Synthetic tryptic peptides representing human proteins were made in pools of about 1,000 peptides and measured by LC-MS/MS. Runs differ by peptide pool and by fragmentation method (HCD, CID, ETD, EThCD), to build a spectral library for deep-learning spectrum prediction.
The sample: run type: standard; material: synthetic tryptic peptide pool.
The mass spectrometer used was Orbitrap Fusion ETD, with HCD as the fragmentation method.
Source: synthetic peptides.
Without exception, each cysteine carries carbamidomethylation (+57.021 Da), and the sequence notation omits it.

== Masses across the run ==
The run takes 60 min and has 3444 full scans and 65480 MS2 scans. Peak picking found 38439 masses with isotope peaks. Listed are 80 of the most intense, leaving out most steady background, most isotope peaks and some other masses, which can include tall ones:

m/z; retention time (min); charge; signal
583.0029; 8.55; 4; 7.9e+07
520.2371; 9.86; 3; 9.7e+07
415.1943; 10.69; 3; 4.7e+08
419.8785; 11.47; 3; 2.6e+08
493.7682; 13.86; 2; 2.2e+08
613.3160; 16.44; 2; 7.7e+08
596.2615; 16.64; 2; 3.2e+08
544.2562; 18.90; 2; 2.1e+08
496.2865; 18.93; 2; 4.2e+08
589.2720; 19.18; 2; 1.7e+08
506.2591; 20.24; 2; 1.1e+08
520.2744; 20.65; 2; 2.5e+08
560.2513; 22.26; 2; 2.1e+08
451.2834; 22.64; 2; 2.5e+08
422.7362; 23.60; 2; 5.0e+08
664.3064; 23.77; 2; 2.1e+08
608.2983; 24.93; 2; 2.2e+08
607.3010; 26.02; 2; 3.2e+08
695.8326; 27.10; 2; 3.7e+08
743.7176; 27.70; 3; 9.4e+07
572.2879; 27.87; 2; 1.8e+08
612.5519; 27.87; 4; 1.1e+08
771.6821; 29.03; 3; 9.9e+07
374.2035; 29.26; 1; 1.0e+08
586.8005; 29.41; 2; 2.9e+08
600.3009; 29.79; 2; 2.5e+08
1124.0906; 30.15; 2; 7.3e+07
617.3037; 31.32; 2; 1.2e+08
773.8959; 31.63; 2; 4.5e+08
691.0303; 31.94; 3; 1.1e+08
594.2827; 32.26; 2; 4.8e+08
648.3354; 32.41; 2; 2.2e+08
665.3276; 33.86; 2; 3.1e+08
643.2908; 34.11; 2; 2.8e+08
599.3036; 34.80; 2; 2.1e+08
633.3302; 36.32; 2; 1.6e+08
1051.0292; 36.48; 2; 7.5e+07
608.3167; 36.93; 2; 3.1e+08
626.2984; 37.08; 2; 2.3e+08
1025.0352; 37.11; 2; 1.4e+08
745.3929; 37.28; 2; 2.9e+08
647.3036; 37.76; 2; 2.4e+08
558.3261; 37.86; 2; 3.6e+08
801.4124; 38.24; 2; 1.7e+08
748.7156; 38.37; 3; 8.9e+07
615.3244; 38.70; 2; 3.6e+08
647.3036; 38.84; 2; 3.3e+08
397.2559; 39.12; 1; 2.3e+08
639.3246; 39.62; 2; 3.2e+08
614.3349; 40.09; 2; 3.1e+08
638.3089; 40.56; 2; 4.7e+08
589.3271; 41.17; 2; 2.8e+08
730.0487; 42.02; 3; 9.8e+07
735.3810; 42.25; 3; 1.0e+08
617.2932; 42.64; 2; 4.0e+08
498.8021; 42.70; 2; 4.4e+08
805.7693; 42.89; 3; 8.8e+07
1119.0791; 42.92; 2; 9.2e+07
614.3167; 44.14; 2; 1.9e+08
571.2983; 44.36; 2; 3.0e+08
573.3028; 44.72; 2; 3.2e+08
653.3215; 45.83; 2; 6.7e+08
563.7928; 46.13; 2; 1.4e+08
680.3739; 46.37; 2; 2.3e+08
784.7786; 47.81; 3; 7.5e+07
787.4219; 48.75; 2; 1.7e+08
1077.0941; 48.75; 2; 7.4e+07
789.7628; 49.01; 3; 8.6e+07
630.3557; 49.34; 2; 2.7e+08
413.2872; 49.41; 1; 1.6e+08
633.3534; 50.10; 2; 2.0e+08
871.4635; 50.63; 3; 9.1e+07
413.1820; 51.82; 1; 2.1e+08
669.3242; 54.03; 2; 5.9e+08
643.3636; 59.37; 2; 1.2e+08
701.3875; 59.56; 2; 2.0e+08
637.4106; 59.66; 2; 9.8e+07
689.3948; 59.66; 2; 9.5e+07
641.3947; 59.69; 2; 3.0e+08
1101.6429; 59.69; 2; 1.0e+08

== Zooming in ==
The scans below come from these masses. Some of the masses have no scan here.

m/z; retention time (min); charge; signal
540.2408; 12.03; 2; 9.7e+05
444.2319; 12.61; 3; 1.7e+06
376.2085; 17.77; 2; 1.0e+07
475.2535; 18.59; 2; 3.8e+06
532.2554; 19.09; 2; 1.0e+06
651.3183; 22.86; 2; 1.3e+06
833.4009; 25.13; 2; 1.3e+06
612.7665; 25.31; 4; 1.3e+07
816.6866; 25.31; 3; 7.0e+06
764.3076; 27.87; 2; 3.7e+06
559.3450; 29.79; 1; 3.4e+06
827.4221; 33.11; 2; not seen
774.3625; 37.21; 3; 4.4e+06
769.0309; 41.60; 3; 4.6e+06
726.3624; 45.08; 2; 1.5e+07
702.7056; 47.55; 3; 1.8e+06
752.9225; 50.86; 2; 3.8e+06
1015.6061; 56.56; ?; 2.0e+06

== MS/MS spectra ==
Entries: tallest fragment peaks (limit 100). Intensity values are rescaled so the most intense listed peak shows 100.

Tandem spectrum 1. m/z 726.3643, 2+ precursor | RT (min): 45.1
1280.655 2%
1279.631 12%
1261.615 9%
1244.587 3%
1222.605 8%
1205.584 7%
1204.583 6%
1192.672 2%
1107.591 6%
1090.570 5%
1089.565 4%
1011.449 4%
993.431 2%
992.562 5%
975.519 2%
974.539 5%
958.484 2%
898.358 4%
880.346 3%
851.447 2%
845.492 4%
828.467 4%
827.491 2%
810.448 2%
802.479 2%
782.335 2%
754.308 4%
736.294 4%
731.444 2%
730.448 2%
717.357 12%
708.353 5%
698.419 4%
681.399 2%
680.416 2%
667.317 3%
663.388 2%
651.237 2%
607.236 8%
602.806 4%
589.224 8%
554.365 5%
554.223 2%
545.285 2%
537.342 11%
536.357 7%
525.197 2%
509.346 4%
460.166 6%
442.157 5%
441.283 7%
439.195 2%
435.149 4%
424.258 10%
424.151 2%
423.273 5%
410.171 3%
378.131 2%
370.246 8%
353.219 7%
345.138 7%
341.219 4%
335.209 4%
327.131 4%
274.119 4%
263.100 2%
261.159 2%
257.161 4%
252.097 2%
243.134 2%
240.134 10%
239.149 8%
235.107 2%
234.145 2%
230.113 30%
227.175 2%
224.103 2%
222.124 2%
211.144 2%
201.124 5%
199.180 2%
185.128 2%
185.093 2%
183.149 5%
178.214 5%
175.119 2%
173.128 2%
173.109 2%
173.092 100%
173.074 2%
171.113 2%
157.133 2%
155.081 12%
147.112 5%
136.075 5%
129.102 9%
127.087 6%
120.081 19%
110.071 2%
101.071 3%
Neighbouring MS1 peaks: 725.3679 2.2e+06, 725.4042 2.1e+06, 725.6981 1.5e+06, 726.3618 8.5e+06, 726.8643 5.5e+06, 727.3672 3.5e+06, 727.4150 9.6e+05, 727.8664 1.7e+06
Peak annotations:
- y2 +PG, 173.092
- y3 +G, 230.113
- y4 +D, 345.138
- y5 +D, 460.166
- y6 +F, 607.236
- y7 +F, 754.308
- y9 +GS, 898.358
- y10 +L, 1011.449
- b2 +QK, 257.161
- b3 +L, 370.246
- b4 +A, 441.283
- b5 +L, 554.365
- b7 +GS, 698.419
- b8 +F, 845.492
- b9 +F, 992.562
- b10 +D, 1107.591
- b11 +D, 1222.605
- b12 +G, 1279.631
- y2-18, 155.081
- y4-18, 327.131
- y5-18, 442.157
- y6-18, 589.224
- y7-18, 736.294
- y9-18, 880.346
- y10-18, 993.431
- b2-18, 239.149
- b2-17, 240.134
- b3-17, 353.219
- b4-18, 423.273
- b4-17, 424.258
- b5-18, 536.357
- b5-17, 537.342
- b7-18, 680.416
- b7-17, 681.399
- b8-17, 828.467
- b9-18, 974.539
- b9-17, 975.519
- b10-18, 1089.565
- b10-17, 1090.570
- b10-18^2+, 545.285
- b11-18, 1204.583
- b11-17, 1205.584
- b11-18^2+, 602.806
- b12-18, 1261.615
- a1, 101.071
- precursor-18^2+, 717.357
- internal LA-28, 157.133
- internal LG, 171.113
- internal LA, 185.128
- internal SF, 235.107
- internal FD, 263.100
- internal FDD, 378.131
- internal FFD, 410.171
- internal FDDG, 435.149
- internal GSFF, 439.195
- internal FFDD, 525.197
- immonium F, 120.081
- b12 13C, 1280.655
Ranking:
1. QKLALGSFFDDGPG | confident

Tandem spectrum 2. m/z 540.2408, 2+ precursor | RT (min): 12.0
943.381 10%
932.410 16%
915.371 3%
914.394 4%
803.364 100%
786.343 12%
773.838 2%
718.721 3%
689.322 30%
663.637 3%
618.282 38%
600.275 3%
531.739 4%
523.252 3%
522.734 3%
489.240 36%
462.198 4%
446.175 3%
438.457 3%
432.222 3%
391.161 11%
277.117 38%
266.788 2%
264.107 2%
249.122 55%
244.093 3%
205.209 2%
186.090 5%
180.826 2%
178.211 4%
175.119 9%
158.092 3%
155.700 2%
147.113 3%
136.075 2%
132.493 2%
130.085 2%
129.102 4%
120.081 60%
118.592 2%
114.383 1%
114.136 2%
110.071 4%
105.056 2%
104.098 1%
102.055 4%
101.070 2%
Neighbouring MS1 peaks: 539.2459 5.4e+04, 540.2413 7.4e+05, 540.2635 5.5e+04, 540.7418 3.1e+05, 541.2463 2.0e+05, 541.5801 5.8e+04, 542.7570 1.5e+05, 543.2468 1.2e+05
Peak annotations:
- y1 +R, 175.119
- y3 +QE, 432.222
- y4 +G, 489.240
- y5 +E, 618.282
- y6 +A, 689.322
- y7 +N, 803.364
- y8 +E, 932.410
- b2 +FE, 277.117
- b3 +N, 391.161
- b4 +A, 462.198
- y1-17, 158.092
- y5-18, 600.275
- y7-17, 786.343
- y8-18, 914.394
- y8-17, 915.371
- a2, 249.122
- internal NA, 186.090
- internal EN, 244.093
- immonium Q, 101.070
- immonium E, 102.055
- immonium F, 120.081
Ranking:
1. FENAEGQER | confident

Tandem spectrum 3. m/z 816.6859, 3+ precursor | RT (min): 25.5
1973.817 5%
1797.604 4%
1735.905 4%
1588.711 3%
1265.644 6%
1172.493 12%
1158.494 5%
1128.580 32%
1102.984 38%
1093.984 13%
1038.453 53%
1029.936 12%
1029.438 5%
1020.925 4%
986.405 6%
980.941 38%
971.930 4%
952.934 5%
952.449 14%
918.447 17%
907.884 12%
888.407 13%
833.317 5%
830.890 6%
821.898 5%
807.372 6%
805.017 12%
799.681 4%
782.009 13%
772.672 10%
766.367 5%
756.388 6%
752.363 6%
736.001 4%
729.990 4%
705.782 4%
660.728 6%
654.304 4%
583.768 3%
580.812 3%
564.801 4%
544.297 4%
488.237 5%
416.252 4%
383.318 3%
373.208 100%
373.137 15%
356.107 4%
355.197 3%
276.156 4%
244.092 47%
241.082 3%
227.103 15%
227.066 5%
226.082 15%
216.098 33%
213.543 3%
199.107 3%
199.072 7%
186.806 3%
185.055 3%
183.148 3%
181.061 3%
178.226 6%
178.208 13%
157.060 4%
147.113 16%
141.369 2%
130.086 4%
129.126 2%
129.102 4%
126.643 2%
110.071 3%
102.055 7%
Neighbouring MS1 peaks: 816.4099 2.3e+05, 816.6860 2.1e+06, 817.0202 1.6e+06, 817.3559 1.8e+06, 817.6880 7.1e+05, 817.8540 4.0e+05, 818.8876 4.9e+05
Peak annotations:
- y1 +K, 147.113
- y2 +E, 276.156
- y3 +P, 373.208
- y4 +D, 488.237
- y8, 918.447
- y10 +PL, 1128.580
- y10^2+, 564.801
- y11 +H, 1265.644
- y13^2+ +HE, 766.367
- y14^2+ +E, 830.890
- y15^2+ +D, 888.407
- y17^2+ +GA, 952.449
- y20^2+ +EDG, 1102.984
- b2 +NE, 244.092
- b3 +E, 373.137
- b12^2+, 660.728
- b19^2+, 1038.453
- y1-18, 129.102
- y1-17, 130.086
- y3-18, 355.197
- y14-18^2+, 821.898
- y20-18^2+, 1093.984
- y21-18^2+, 1158.494
- b2-18, 226.082
- b2-17, 227.066
- b3-17, 356.107
- b18-18^2+, 971.930
- b19-18^2+, 1029.438
- b19-17^2+, 1029.936
- a2, 216.098
- internal PE-28, 199.107
- internal PE, 227.103
- immonium E, 102.055
- immonium H, 110.071
Ranking:
1. NEEDGGADEHEHPLTSELDPEK | confident

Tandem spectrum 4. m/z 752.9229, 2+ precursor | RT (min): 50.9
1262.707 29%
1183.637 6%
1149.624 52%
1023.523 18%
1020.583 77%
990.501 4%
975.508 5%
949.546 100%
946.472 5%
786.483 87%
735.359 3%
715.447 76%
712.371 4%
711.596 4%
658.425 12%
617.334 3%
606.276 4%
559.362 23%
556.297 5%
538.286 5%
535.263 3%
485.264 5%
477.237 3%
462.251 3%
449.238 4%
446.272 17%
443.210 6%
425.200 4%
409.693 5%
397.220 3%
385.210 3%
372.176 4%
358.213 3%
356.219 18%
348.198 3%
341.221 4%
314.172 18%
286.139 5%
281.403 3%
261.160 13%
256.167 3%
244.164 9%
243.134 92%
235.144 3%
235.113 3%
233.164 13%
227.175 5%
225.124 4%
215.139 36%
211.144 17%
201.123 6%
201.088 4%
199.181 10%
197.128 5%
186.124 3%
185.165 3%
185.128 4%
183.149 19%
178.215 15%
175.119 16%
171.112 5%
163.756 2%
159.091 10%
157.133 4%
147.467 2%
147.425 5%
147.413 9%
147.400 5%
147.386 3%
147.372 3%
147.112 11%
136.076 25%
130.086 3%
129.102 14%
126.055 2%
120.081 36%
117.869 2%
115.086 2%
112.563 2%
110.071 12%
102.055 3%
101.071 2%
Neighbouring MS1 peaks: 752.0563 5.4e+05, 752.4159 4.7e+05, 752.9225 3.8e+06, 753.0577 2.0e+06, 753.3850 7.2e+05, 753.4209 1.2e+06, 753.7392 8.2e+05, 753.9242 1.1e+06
Peak annotations:
- y1 +R, 175.119
- y4 +SAL, 446.272
- y5 +I, 559.362
- y6 +V, 658.425
- y7 +G, 715.447
- y8 +A, 786.483
- y9 +Y, 949.546
- y10 +A, 1020.583
- y11 +E, 1149.624
- y12 +L, 1262.707
- b2 +LE, 243.134
- b3 +L, 356.219
- b4 +E, 485.264
- b5 +A, 556.297
- b2-18, 225.124
- b5-18, 538.286
- a2, 215.139
- internal AL-28, 157.133
- internal AL, 185.128
- internal EA, 201.088
- internal IS, 201.123
- internal LEA, 314.172
- internal AGVI, 341.221
- internal ELE, 372.176
- internal ELEA, 443.210
- internal LEAY, 477.237
- immonium E, 102.055
- immonium Y, 136.076
Ranking:
1. LELEAYAGVISALR | confident

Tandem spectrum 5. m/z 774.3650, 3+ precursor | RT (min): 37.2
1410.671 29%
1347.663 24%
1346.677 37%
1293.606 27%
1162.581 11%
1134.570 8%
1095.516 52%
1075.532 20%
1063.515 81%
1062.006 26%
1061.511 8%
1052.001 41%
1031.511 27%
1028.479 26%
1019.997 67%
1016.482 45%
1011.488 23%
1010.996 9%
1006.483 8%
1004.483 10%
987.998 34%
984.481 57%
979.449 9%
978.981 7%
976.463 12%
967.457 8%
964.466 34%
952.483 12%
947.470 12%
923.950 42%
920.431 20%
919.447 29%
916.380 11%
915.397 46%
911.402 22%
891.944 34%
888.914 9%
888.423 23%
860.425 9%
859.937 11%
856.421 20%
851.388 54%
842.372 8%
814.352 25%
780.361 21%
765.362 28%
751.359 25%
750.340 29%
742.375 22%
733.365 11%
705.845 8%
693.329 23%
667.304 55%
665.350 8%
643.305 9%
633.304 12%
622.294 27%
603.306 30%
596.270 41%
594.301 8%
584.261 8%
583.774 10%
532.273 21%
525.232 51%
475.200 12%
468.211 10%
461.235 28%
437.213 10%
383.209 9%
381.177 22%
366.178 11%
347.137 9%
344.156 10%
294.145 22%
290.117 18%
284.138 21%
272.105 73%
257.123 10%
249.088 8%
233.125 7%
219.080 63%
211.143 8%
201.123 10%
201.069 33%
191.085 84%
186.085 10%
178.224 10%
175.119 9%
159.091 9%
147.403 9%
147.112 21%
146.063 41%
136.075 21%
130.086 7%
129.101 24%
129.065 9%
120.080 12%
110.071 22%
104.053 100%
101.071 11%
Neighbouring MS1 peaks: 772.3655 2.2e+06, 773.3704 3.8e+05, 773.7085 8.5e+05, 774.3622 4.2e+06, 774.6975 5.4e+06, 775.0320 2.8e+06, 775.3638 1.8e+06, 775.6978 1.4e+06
Peak annotations:
- y1 +K, 147.112
- y2 +M[+15.9949], 294.145
- y3 +S, 381.177
- y4 +S, 468.211
- y5 +G, 525.232
- y6 +A, 596.270
- y7 +A, 667.304
- y8 +M[+15.9949], 814.352
- y9 +T, 915.397
- y10 +I, 1028.479
- y13 +PWV, 1410.671
- y13^2+, 705.845
- y16^2+ +LDH, 888.423
- y17^2+ +A, 923.950
- y19^2+ +GQ, 1016.482
- y20^2+ +A, 1052.001
- y21^2+ +S, 1095.516
- b2 +MS, 219.080
- b3 +A, 290.117
- b4 +G, 347.137
- b5 +Q, 475.200
- b9, 911.402
- b12 +PWV, 1293.606
- y1-18, 129.101
- y1-17, 130.086
- y5-64, 461.235
- y6-64, 532.273
- y7-64, 603.306
- y8-64, 750.340
- y9-64, 851.388
- y10-64, 964.466
- y13-64, 1346.677
- y14-18^2+, 765.362
- y16-64^2+, 856.421
- y17-64^2+, 891.944
- y18-18^2+, 978.981
- y18-17^2+, 979.449
- y19-64^2+, 984.481
- y20-64^2+, 1019.997
- y21-64^2+, 1063.515
- b2-18, 201.069
- b3-18, 272.105
- a2, 191.085
- internal AG, 129.065
- internal GQ, 186.085
- internal TM[+15.9949], 249.088
- internal AGQ, 257.123
- internal PW, 284.138
- internal SAGQ, 344.156
- internal LDH, 366.178
- internal PWV, 383.209
- internal ALDH, 437.213
- immonium Q, 101.071
- immonium M, 104.053
- immonium H, 110.071
- immonium W, 159.091
- y16^2+ 13C, 888.914
- y13-64 13C, 1347.663
Ranking:
1. MSAGQALDHPWVITM[+15.9949]AAGSSM[+15.9949]K | confident

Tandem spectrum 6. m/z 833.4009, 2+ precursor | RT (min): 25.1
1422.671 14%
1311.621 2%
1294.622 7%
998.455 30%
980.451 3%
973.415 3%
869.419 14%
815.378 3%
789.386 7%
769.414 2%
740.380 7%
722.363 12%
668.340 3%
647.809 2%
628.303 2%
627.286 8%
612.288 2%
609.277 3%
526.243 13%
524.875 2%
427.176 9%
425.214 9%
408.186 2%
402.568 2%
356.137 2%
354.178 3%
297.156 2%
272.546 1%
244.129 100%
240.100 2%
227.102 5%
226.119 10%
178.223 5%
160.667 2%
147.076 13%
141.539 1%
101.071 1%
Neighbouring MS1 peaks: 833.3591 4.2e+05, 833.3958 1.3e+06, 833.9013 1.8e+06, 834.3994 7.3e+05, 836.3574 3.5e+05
Peak annotations:
- y1 +Q, 147.076
- y2 +P, 244.129
- y6, 668.340
- b3 +MSH, 356.137
- b4 +A, 427.176
- b5 +V, 526.243
- b6 +T, 627.286
- b7 +I, 740.380
- b8 +E, 869.419
- b9 +E, 998.455
- b11^2+ +PQ, 612.288
- b12 +A, 1294.622
- b12^2+, 647.809
- b13 +Q, 1422.671
- y2-18, 226.119
- y2-17, 227.102
- y3-18, 354.178
- y4-18, 425.214
- b6-18, 609.277
- b7-18, 722.363
- b9-18, 980.451
- internal PQA, 297.156
- immonium Q, 101.071
Ranking:
1. MSHAVTIEEPQAQPQ | confident

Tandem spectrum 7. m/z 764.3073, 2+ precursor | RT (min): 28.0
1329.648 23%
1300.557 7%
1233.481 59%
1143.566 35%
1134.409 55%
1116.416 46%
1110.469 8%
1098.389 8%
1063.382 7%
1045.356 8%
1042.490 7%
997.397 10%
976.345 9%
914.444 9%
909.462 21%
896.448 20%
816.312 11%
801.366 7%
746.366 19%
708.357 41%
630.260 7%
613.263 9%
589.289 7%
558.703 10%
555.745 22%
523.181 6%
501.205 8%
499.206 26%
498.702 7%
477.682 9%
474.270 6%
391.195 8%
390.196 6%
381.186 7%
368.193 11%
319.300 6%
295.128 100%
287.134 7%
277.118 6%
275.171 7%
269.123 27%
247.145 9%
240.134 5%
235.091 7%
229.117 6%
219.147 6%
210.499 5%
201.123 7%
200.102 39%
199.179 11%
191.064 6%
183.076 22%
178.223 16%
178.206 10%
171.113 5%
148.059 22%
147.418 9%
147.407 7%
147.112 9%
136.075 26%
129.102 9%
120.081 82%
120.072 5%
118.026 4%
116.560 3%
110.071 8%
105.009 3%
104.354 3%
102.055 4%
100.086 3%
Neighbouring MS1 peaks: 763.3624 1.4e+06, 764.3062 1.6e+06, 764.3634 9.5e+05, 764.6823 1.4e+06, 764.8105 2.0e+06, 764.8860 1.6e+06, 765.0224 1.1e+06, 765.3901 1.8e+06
Peak annotations:
- y1 +E, 148.059
- y2 +F, 295.128
- b4, 501.205
- b5 +E, 630.260
- b7 +GE, 816.312
- b8 +C, 976.345
- b9 +S, 1063.382
- b10 +A, 1134.409
- b11 +V, 1233.481
- y2-18, 277.118
- b2-18, 183.076
- b9-18, 1045.356
- b9-18^2+, 523.181
- b10-18, 1116.416
- b10-18^2+, 558.703
- a1, 102.055
- internal AV, 171.113
- internal VF-28, 219.147
- internal VF, 247.145
- immonium H, 110.071
- immonium F, 120.081
- immonium Y, 136.075
Ranking:
1. EAYHEGECSAVFE | confident

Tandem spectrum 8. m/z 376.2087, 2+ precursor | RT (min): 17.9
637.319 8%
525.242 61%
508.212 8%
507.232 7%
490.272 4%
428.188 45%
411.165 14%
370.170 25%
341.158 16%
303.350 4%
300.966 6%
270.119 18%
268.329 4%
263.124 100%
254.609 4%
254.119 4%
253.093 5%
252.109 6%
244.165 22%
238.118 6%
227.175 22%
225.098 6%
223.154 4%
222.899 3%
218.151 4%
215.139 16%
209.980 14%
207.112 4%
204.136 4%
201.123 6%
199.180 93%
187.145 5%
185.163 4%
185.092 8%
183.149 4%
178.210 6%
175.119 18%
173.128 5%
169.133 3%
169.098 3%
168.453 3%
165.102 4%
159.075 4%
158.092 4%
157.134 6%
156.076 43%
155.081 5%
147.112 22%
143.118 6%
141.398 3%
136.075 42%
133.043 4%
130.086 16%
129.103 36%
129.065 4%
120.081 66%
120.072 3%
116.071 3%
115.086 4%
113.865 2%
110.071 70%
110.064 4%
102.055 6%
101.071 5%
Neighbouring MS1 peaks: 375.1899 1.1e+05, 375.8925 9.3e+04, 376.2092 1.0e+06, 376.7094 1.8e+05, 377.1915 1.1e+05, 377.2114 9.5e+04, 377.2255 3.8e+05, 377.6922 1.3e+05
Peak annotations:
- y1 +H, 156.076
- y2 +N, 270.119
- y3 +A, 341.158
- y4 +S, 428.188
- y5 +P, 525.242
- y5^2+, 263.124
- b2 +LL, 227.175
- y2-18, 252.109
- y2-17, 253.093
- y4-17, 411.165
- y5-18, 507.232
- y5-17, 508.212
- y5-18^2+, 254.119
- y5-17^2+, 254.609
- a2, 199.180
- internal SA, 159.075
- internal PS, 185.092
- internal PSAN, 370.170
- immonium H, 110.071
Ranking:
1. LLPSANH | confident

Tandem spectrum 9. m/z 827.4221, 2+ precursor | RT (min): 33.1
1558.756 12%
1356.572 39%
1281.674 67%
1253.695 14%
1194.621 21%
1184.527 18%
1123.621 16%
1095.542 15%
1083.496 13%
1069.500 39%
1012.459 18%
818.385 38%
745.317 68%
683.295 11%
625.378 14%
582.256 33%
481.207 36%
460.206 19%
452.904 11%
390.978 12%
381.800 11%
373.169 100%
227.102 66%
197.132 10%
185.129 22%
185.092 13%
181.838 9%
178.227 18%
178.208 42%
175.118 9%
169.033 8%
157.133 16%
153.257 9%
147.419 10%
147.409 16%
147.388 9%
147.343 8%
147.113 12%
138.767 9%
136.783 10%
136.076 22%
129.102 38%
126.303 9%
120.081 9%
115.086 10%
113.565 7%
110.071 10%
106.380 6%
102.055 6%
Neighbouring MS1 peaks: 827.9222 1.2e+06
Peak annotations:
- y3 +PEQ, 373.169
- y4 +S, 460.206
- b6, 625.378
- b10, 1123.621
- b11 +A, 1194.621
- b12 +S, 1281.674
- y9-17, 1012.459
- immonium E, 102.055
Ranking:
1. GLGLQRQSPWASPEQ | likely

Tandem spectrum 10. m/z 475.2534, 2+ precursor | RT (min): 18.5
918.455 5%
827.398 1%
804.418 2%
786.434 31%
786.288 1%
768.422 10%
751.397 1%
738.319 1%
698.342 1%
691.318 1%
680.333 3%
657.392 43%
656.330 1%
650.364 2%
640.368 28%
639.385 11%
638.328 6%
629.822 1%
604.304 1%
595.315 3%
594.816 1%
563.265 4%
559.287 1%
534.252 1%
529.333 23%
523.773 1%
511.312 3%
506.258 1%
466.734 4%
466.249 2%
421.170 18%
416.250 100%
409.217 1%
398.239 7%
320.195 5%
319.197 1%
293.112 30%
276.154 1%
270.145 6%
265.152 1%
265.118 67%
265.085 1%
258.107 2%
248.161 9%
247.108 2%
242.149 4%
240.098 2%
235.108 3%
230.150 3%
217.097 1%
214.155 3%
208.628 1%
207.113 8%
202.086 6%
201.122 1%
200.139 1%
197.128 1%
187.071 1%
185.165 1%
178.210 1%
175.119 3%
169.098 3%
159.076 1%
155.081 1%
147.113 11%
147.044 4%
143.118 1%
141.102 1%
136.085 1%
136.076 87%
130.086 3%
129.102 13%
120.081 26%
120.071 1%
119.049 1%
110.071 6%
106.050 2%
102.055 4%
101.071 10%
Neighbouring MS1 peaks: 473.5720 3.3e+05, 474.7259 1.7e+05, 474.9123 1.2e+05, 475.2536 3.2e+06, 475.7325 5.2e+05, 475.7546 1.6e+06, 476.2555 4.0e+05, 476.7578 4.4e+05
Peak annotations:
- y1 +K, 147.113
- y2 +T, 248.161
- y3 +A, 319.197
- y4 +P, 416.250
- y4^2+, 208.628
- y5 +I, 529.333
- y6 +Q, 657.392
- y7 +E, 786.434
- b2 +YE, 293.112
- b3 +Q, 421.170
- b4 +I, 534.252
- y1-18, 129.102
- y1-17, 130.086
- y2-18, 230.150
- y4-18, 398.239
- y6-18, 639.385
- y6-17, 640.368
- y6-18^2+, 320.195
- y7-18, 768.422
- a2, 265.118
- a4, 506.258
- precursor-18^2+, 466.249
- precursor-17^2+, 466.734
- internal PA-28, 141.102
- internal PA, 169.098
- internal QI-28, 214.155
- internal EQ-18, 240.098
- internal QI, 242.149
- internal EQ, 258.107
- internal PAT, 270.145
- immonium Q, 101.071
- immonium E, 102.055
- immonium Y, 136.076
Ranking:
1. YEQIPATK | confident

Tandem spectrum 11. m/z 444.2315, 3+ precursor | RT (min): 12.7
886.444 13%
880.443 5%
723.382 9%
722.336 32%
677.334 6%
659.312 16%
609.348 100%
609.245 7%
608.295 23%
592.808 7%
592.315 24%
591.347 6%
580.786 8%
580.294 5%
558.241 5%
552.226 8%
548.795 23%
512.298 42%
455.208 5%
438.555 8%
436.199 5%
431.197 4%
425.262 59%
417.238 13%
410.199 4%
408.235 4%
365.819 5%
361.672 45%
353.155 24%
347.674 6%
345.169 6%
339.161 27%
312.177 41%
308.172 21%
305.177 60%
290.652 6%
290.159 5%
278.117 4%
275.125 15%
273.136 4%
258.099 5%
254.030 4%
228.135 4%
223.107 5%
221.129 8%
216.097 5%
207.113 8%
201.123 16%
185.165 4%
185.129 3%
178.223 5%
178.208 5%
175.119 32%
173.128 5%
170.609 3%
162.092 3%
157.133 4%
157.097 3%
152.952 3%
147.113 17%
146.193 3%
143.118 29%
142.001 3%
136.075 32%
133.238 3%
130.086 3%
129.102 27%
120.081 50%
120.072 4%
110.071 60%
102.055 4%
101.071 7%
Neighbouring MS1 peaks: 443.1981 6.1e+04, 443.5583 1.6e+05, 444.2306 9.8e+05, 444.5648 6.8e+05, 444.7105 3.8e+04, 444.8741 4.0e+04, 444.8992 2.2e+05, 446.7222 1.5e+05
Peak annotations:
- y1 +R, 175.119
- y2 +H, 312.177
- y3 +I, 425.262
- y4 +S, 512.298
- y5 +P, 609.348
- y5^2+, 305.177
- y6 +N, 723.382
- y7 +Y, 886.444
- y9^2+ +HH, 580.786
- b3 +GLH, 308.172
- b5 +HY, 608.295
- b6 +N, 722.336
- b6^2+, 361.672
- b7^2+ +P, 410.199
- y3-17, 408.235
- y5-17, 592.315
- b3-18, 290.159
- b6-17^2+, 353.155
- a2, 143.118
- a5, 580.294
- precursor-17^3+, 438.555
- internal SI-28, 173.128
- internal SI, 201.123
- internal HH, 275.125
- internal YN, 278.117
- internal HHYN, 552.226
- immonium H, 110.071
- immonium Y, 136.075
Ranking:
1. GLHHYNPSIHR | confident

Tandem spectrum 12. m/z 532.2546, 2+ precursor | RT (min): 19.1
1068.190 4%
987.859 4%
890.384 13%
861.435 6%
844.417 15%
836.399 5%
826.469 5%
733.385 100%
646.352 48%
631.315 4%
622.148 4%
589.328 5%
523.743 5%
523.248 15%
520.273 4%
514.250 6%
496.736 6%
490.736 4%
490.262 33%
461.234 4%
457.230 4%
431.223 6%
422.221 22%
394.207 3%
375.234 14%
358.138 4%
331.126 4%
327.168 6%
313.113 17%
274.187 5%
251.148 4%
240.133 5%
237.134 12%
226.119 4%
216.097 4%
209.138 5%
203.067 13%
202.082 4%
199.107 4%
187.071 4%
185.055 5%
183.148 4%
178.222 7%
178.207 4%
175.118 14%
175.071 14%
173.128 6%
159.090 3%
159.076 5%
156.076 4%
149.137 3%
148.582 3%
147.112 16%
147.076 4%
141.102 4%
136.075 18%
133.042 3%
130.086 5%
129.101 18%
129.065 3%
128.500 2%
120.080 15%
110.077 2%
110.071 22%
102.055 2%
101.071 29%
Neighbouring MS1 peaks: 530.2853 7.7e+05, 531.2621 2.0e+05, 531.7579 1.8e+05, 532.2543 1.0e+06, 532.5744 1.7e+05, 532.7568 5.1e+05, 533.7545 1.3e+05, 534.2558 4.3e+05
Peak annotations:
- y1 +R, 175.118
- y3 +SL, 375.234
- y4 +D, 490.262
- y5 +V, 589.328
- y6 +G, 646.352
- y7 +S, 733.385
- y8 +Q, 861.435
- y8^2+, 431.223
- b2 +DS, 203.067
- b3 +Q, 331.126
- y8-17, 844.417
- y8-18^2+, 422.221
- b2-18, 185.055
- b3-18, 313.113
- a2, 175.071
- precursor-18^2+, 523.248
- precursor-17^2+, 523.743
- internal SQ, 216.097
- immonium Q, 101.071
Ranking:
1. DSQSGVDSLR | confident

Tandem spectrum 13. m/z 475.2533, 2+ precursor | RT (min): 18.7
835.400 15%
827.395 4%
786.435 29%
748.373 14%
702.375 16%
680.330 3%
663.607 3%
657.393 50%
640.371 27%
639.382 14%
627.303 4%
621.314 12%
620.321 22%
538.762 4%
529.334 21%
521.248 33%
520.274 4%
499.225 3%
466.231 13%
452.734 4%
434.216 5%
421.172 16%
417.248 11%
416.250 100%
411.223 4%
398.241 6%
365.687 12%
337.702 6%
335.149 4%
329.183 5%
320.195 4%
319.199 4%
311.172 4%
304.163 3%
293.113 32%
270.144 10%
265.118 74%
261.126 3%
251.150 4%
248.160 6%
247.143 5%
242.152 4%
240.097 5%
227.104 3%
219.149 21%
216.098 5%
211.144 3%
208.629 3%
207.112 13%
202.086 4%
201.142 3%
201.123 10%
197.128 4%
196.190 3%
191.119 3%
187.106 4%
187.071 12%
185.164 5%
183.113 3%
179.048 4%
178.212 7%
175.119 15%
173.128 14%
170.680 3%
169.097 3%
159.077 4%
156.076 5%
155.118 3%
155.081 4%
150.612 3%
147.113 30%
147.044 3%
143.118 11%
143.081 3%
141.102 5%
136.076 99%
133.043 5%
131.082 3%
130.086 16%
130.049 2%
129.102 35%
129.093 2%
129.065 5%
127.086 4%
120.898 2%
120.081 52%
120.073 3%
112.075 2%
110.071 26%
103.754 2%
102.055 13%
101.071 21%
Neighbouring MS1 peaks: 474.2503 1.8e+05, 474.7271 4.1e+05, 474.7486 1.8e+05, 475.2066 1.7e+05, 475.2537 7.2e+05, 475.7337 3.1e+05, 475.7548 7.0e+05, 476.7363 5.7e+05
The same precursor as scan 10 and at about the same time. The peaks in common include that scan's y1, y2, y3, y4, y4^2+, y5, y6 and y7.
Peak annotations:
- y1 +K, 147.113
- y2 +T, 248.160
- y3 +A, 319.199
- y4 +P, 416.250
- y4^2+, 208.629
- y5 +I, 529.334
- y6 +Q, 657.393
- y7 +E, 786.435
- b2 +YE, 293.113
- b3 +Q, 421.172
- y1-18, 129.102
- y1-17, 130.086
- y4-18, 398.241
- y6-18, 639.382
- y6-17, 640.371
- y6-18^2+, 320.195
- a2, 265.118
- internal PA-28, 141.102
- internal PA, 169.097
- internal IP, 211.144
- internal QI, 242.152
- internal PAT, 270.144
- immonium Q, 101.071
- immonium E, 102.055
- immonium Y, 136.076
- y4 13C, 417.248
Ranking:
1. YEQIPATK | confident

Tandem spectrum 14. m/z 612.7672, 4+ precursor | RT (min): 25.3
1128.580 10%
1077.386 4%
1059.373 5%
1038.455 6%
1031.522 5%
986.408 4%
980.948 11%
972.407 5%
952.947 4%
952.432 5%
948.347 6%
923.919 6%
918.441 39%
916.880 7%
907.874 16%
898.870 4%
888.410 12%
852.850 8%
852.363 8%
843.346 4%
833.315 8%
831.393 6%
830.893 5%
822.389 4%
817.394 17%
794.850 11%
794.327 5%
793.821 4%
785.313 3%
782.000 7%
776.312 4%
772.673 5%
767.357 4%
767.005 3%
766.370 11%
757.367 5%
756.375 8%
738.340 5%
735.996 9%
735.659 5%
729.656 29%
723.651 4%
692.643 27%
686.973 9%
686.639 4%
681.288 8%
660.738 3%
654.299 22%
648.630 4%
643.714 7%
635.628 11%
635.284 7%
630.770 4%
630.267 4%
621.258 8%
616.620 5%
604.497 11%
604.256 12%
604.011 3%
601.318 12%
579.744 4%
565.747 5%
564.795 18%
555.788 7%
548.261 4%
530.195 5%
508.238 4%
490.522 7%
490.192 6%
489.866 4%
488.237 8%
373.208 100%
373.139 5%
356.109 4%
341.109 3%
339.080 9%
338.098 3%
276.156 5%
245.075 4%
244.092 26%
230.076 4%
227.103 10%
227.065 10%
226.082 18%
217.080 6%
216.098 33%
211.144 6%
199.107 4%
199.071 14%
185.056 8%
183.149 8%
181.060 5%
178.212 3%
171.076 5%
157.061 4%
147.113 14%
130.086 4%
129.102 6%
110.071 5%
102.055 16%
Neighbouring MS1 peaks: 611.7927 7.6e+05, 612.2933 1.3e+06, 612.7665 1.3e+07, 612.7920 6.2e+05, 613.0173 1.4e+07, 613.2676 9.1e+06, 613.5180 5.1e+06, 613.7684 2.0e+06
The same neutral mass as scan 3, at another charge and at about the same time. Recurring here: that scan's y4, y8, y10, y10^2+, y13^2+, y14^2+, y15^2+ and y17^2+.
Peak annotations:
- y1 +K, 147.113
- y2 +E, 276.156
- y3 +P, 373.208
- y4 +D, 488.237
- y5 +L, 601.318
- y7 +SE, 817.394
- y8 +T, 918.441
- y9 +L, 1031.522
- y10 +P, 1128.580
- y10^2+, 564.795
- y13^2+ +HEH, 766.370
- y14^2+ +E, 830.893
- y15^2+ +D, 888.410
- y16^2+ +A, 923.919
- y17^2+ +G, 952.432
- y17^3+, 635.284
- y20^3+ +EDG, 735.659
- b2 +NE, 244.092
- b3 +E, 373.139
- b12^2+, 660.738
- y1-18, 129.102
- y1-17, 130.086
- y10-18^2+, 555.788
- y13-18^2+, 757.367
- y14-17^2+, 822.389
- b2-18, 226.082
- b2-17, 227.065
- b3-17, 356.109
- b18-17^2+, 972.407
- a2, 216.098
- internal PL-28, 183.149
- internal SE-18, 199.071
- internal PE-28, 199.107
- internal PL, 211.144
- internal SE, 217.080
- internal PE, 227.103
- internal DGG, 230.076
- internal ED, 245.075
- immonium E, 102.055
- immonium H, 110.071
- y17^3+ 13C, 635.628
- y20^3+ 13C, 735.996
- y14^2+ 13C, 831.393
- y17^2+ 13C, 952.947
Ranking:
1. NEEDGGADEHEHPLTSELDPEK | confident

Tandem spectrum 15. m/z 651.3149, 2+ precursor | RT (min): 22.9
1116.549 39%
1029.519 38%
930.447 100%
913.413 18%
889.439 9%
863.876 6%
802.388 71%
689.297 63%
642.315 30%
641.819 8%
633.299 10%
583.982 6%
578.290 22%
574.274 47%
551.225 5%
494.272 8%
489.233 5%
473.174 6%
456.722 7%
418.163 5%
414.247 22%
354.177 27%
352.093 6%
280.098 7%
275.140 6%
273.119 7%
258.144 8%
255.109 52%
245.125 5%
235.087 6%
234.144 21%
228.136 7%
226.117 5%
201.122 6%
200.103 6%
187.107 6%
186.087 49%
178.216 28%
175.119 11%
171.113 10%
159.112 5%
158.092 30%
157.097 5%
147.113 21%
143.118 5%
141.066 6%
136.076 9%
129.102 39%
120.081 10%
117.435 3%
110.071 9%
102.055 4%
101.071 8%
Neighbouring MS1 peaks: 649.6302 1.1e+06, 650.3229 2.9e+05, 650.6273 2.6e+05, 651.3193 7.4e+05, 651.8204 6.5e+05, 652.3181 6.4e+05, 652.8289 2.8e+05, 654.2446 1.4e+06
Peak annotations:
- y1 +R, 175.119
- y4 +PAA, 414.247
- y5 +C, 574.274
- y6 +D, 689.297
- y7 +L, 802.388
- y8 +Q, 930.447
- y9 +V, 1029.519
- y10 +S, 1116.549
- b2 +NA, 186.087
- b3 +S, 273.119
- y8-17, 913.413
- y8-18^2+, 456.722
- b3-18, 255.109
- b4-18, 354.177
- a2, 158.092
- a3, 245.125
- precursor-18^2+, 642.315
- internal SV-28, 159.112
- internal SV, 187.107
- internal VQ, 228.136
- internal ASV, 258.144
- immonium Q, 101.071
Ranking:
1. NASVQLDCPAAR | confident

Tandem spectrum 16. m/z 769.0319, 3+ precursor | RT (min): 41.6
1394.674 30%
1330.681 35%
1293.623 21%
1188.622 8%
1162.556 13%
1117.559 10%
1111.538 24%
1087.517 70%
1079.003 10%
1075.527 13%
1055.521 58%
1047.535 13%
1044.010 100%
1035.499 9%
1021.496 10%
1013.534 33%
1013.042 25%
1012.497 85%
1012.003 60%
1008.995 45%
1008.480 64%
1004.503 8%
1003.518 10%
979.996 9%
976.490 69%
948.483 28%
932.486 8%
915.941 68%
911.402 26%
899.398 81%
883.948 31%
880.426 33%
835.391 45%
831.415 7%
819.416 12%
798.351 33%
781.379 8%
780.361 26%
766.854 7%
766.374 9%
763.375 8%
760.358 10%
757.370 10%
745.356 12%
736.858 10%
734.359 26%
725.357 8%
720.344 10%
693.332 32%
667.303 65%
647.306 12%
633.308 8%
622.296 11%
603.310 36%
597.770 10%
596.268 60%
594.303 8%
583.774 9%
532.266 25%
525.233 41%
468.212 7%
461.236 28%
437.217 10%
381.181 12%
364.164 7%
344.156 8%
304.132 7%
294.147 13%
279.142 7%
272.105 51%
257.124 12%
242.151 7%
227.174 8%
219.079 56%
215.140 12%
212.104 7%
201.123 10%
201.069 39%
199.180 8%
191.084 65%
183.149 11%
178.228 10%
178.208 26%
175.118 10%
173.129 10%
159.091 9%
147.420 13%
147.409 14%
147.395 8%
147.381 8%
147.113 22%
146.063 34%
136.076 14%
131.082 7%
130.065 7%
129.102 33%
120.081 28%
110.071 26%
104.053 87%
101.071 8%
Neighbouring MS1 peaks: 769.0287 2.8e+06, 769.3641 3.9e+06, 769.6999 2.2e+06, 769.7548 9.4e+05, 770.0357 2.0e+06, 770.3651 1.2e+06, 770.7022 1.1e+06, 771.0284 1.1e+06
Compared with scan 5, the neutral mass is about 16.00 Da lighter. Recurring here: scan 5's b12, y1, y2, y3, y4, y5, y6 and y7. Moved by the same mass, divided by the ion's charge: scan 5's y8 to 798.351, y9 to 899.398, y10 to 1012.497, y13 to 1394.674, y16^2+ to 880.426.
Peak annotations:
- y1 +K, 147.113
- y2 +M[+15.9949], 294.147
- y3 +S, 381.181
- y4 +S, 468.212
- y5 +G, 525.233
- y6 +A, 596.268
- y7 +A, 667.303
- y8 +M, 798.351
- y9 +T, 899.398
- y10 +I, 1012.497
- y11 +V, 1111.538
- y13 +PW, 1394.674
- y14^2+ +H, 766.374
- y16^2+ +LD, 880.426
- y17^2+ +A, 915.941
- y20^2+ +AGQ, 1044.010
- y21^2+ +S, 1087.517
- y21^3+, 725.357
- b2 +MS, 219.079
- b9, 911.402
- b11^2+ +PW, 597.770
- b12 +V, 1293.623
- b12^2+, 647.306
- y1-18, 129.102
- y5-64, 461.236
- y6-64, 532.266
- y7-64, 603.310
- y8-64, 734.359
- y9-64, 835.391
- y10-64, 948.483
- y11-64, 1047.535
- y13-64, 1330.681
- y14-18^2+, 757.370
- y17-64^2+, 883.948
- y20-64^2+, 1012.003
- y20-17^2+, 1035.499
- y21-64^2+, 1055.521
- y21-17^2+, 1079.003
- b2-18, 201.069
- b3-18, 272.105
- b14-18^2+, 745.356
- a2, 191.084
- internal IT, 215.140
- internal AGQ, 257.124
- internal TMA, 304.132
- internal SAGQ, 344.156
- internal ALDH, 437.217
- immonium Q, 101.071
- immonium M, 104.053
- immonium H, 110.071
- immonium W, 159.091
Ranking:
1. MSAGQALDHPWVITMAAGSSM[+15.9949]K | confident

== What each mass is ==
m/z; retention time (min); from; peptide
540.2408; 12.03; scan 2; FENAEGQER
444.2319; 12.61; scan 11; GLHHYNPSIHR
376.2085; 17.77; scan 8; LLPSANH
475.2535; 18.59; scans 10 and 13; YEQIPATK
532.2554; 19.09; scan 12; DSQSGVDSLR
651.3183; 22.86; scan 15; NASVQLDCPAAR
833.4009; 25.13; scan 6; MSHAVTIEEPQAQPQ
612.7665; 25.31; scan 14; NEEDGGADEHEHPLTSELDPEK
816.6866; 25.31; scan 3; NEEDGGADEHEHPLTSELDPEK
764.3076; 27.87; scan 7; EAYHEGECSAVFE
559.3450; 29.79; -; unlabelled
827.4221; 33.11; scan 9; GLGLQRQSPWASPEQ (uncertain)
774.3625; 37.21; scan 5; MSAGQALDHPWVITM[+15.9949]AAGSSM[+15.9949]K
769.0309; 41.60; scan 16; MSAGQALDHPWVITMAAGSSM[+15.9949]K
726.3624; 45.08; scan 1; QKLALGSFFDDGPG
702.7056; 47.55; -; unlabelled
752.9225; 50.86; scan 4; LELEAYAGVISALR
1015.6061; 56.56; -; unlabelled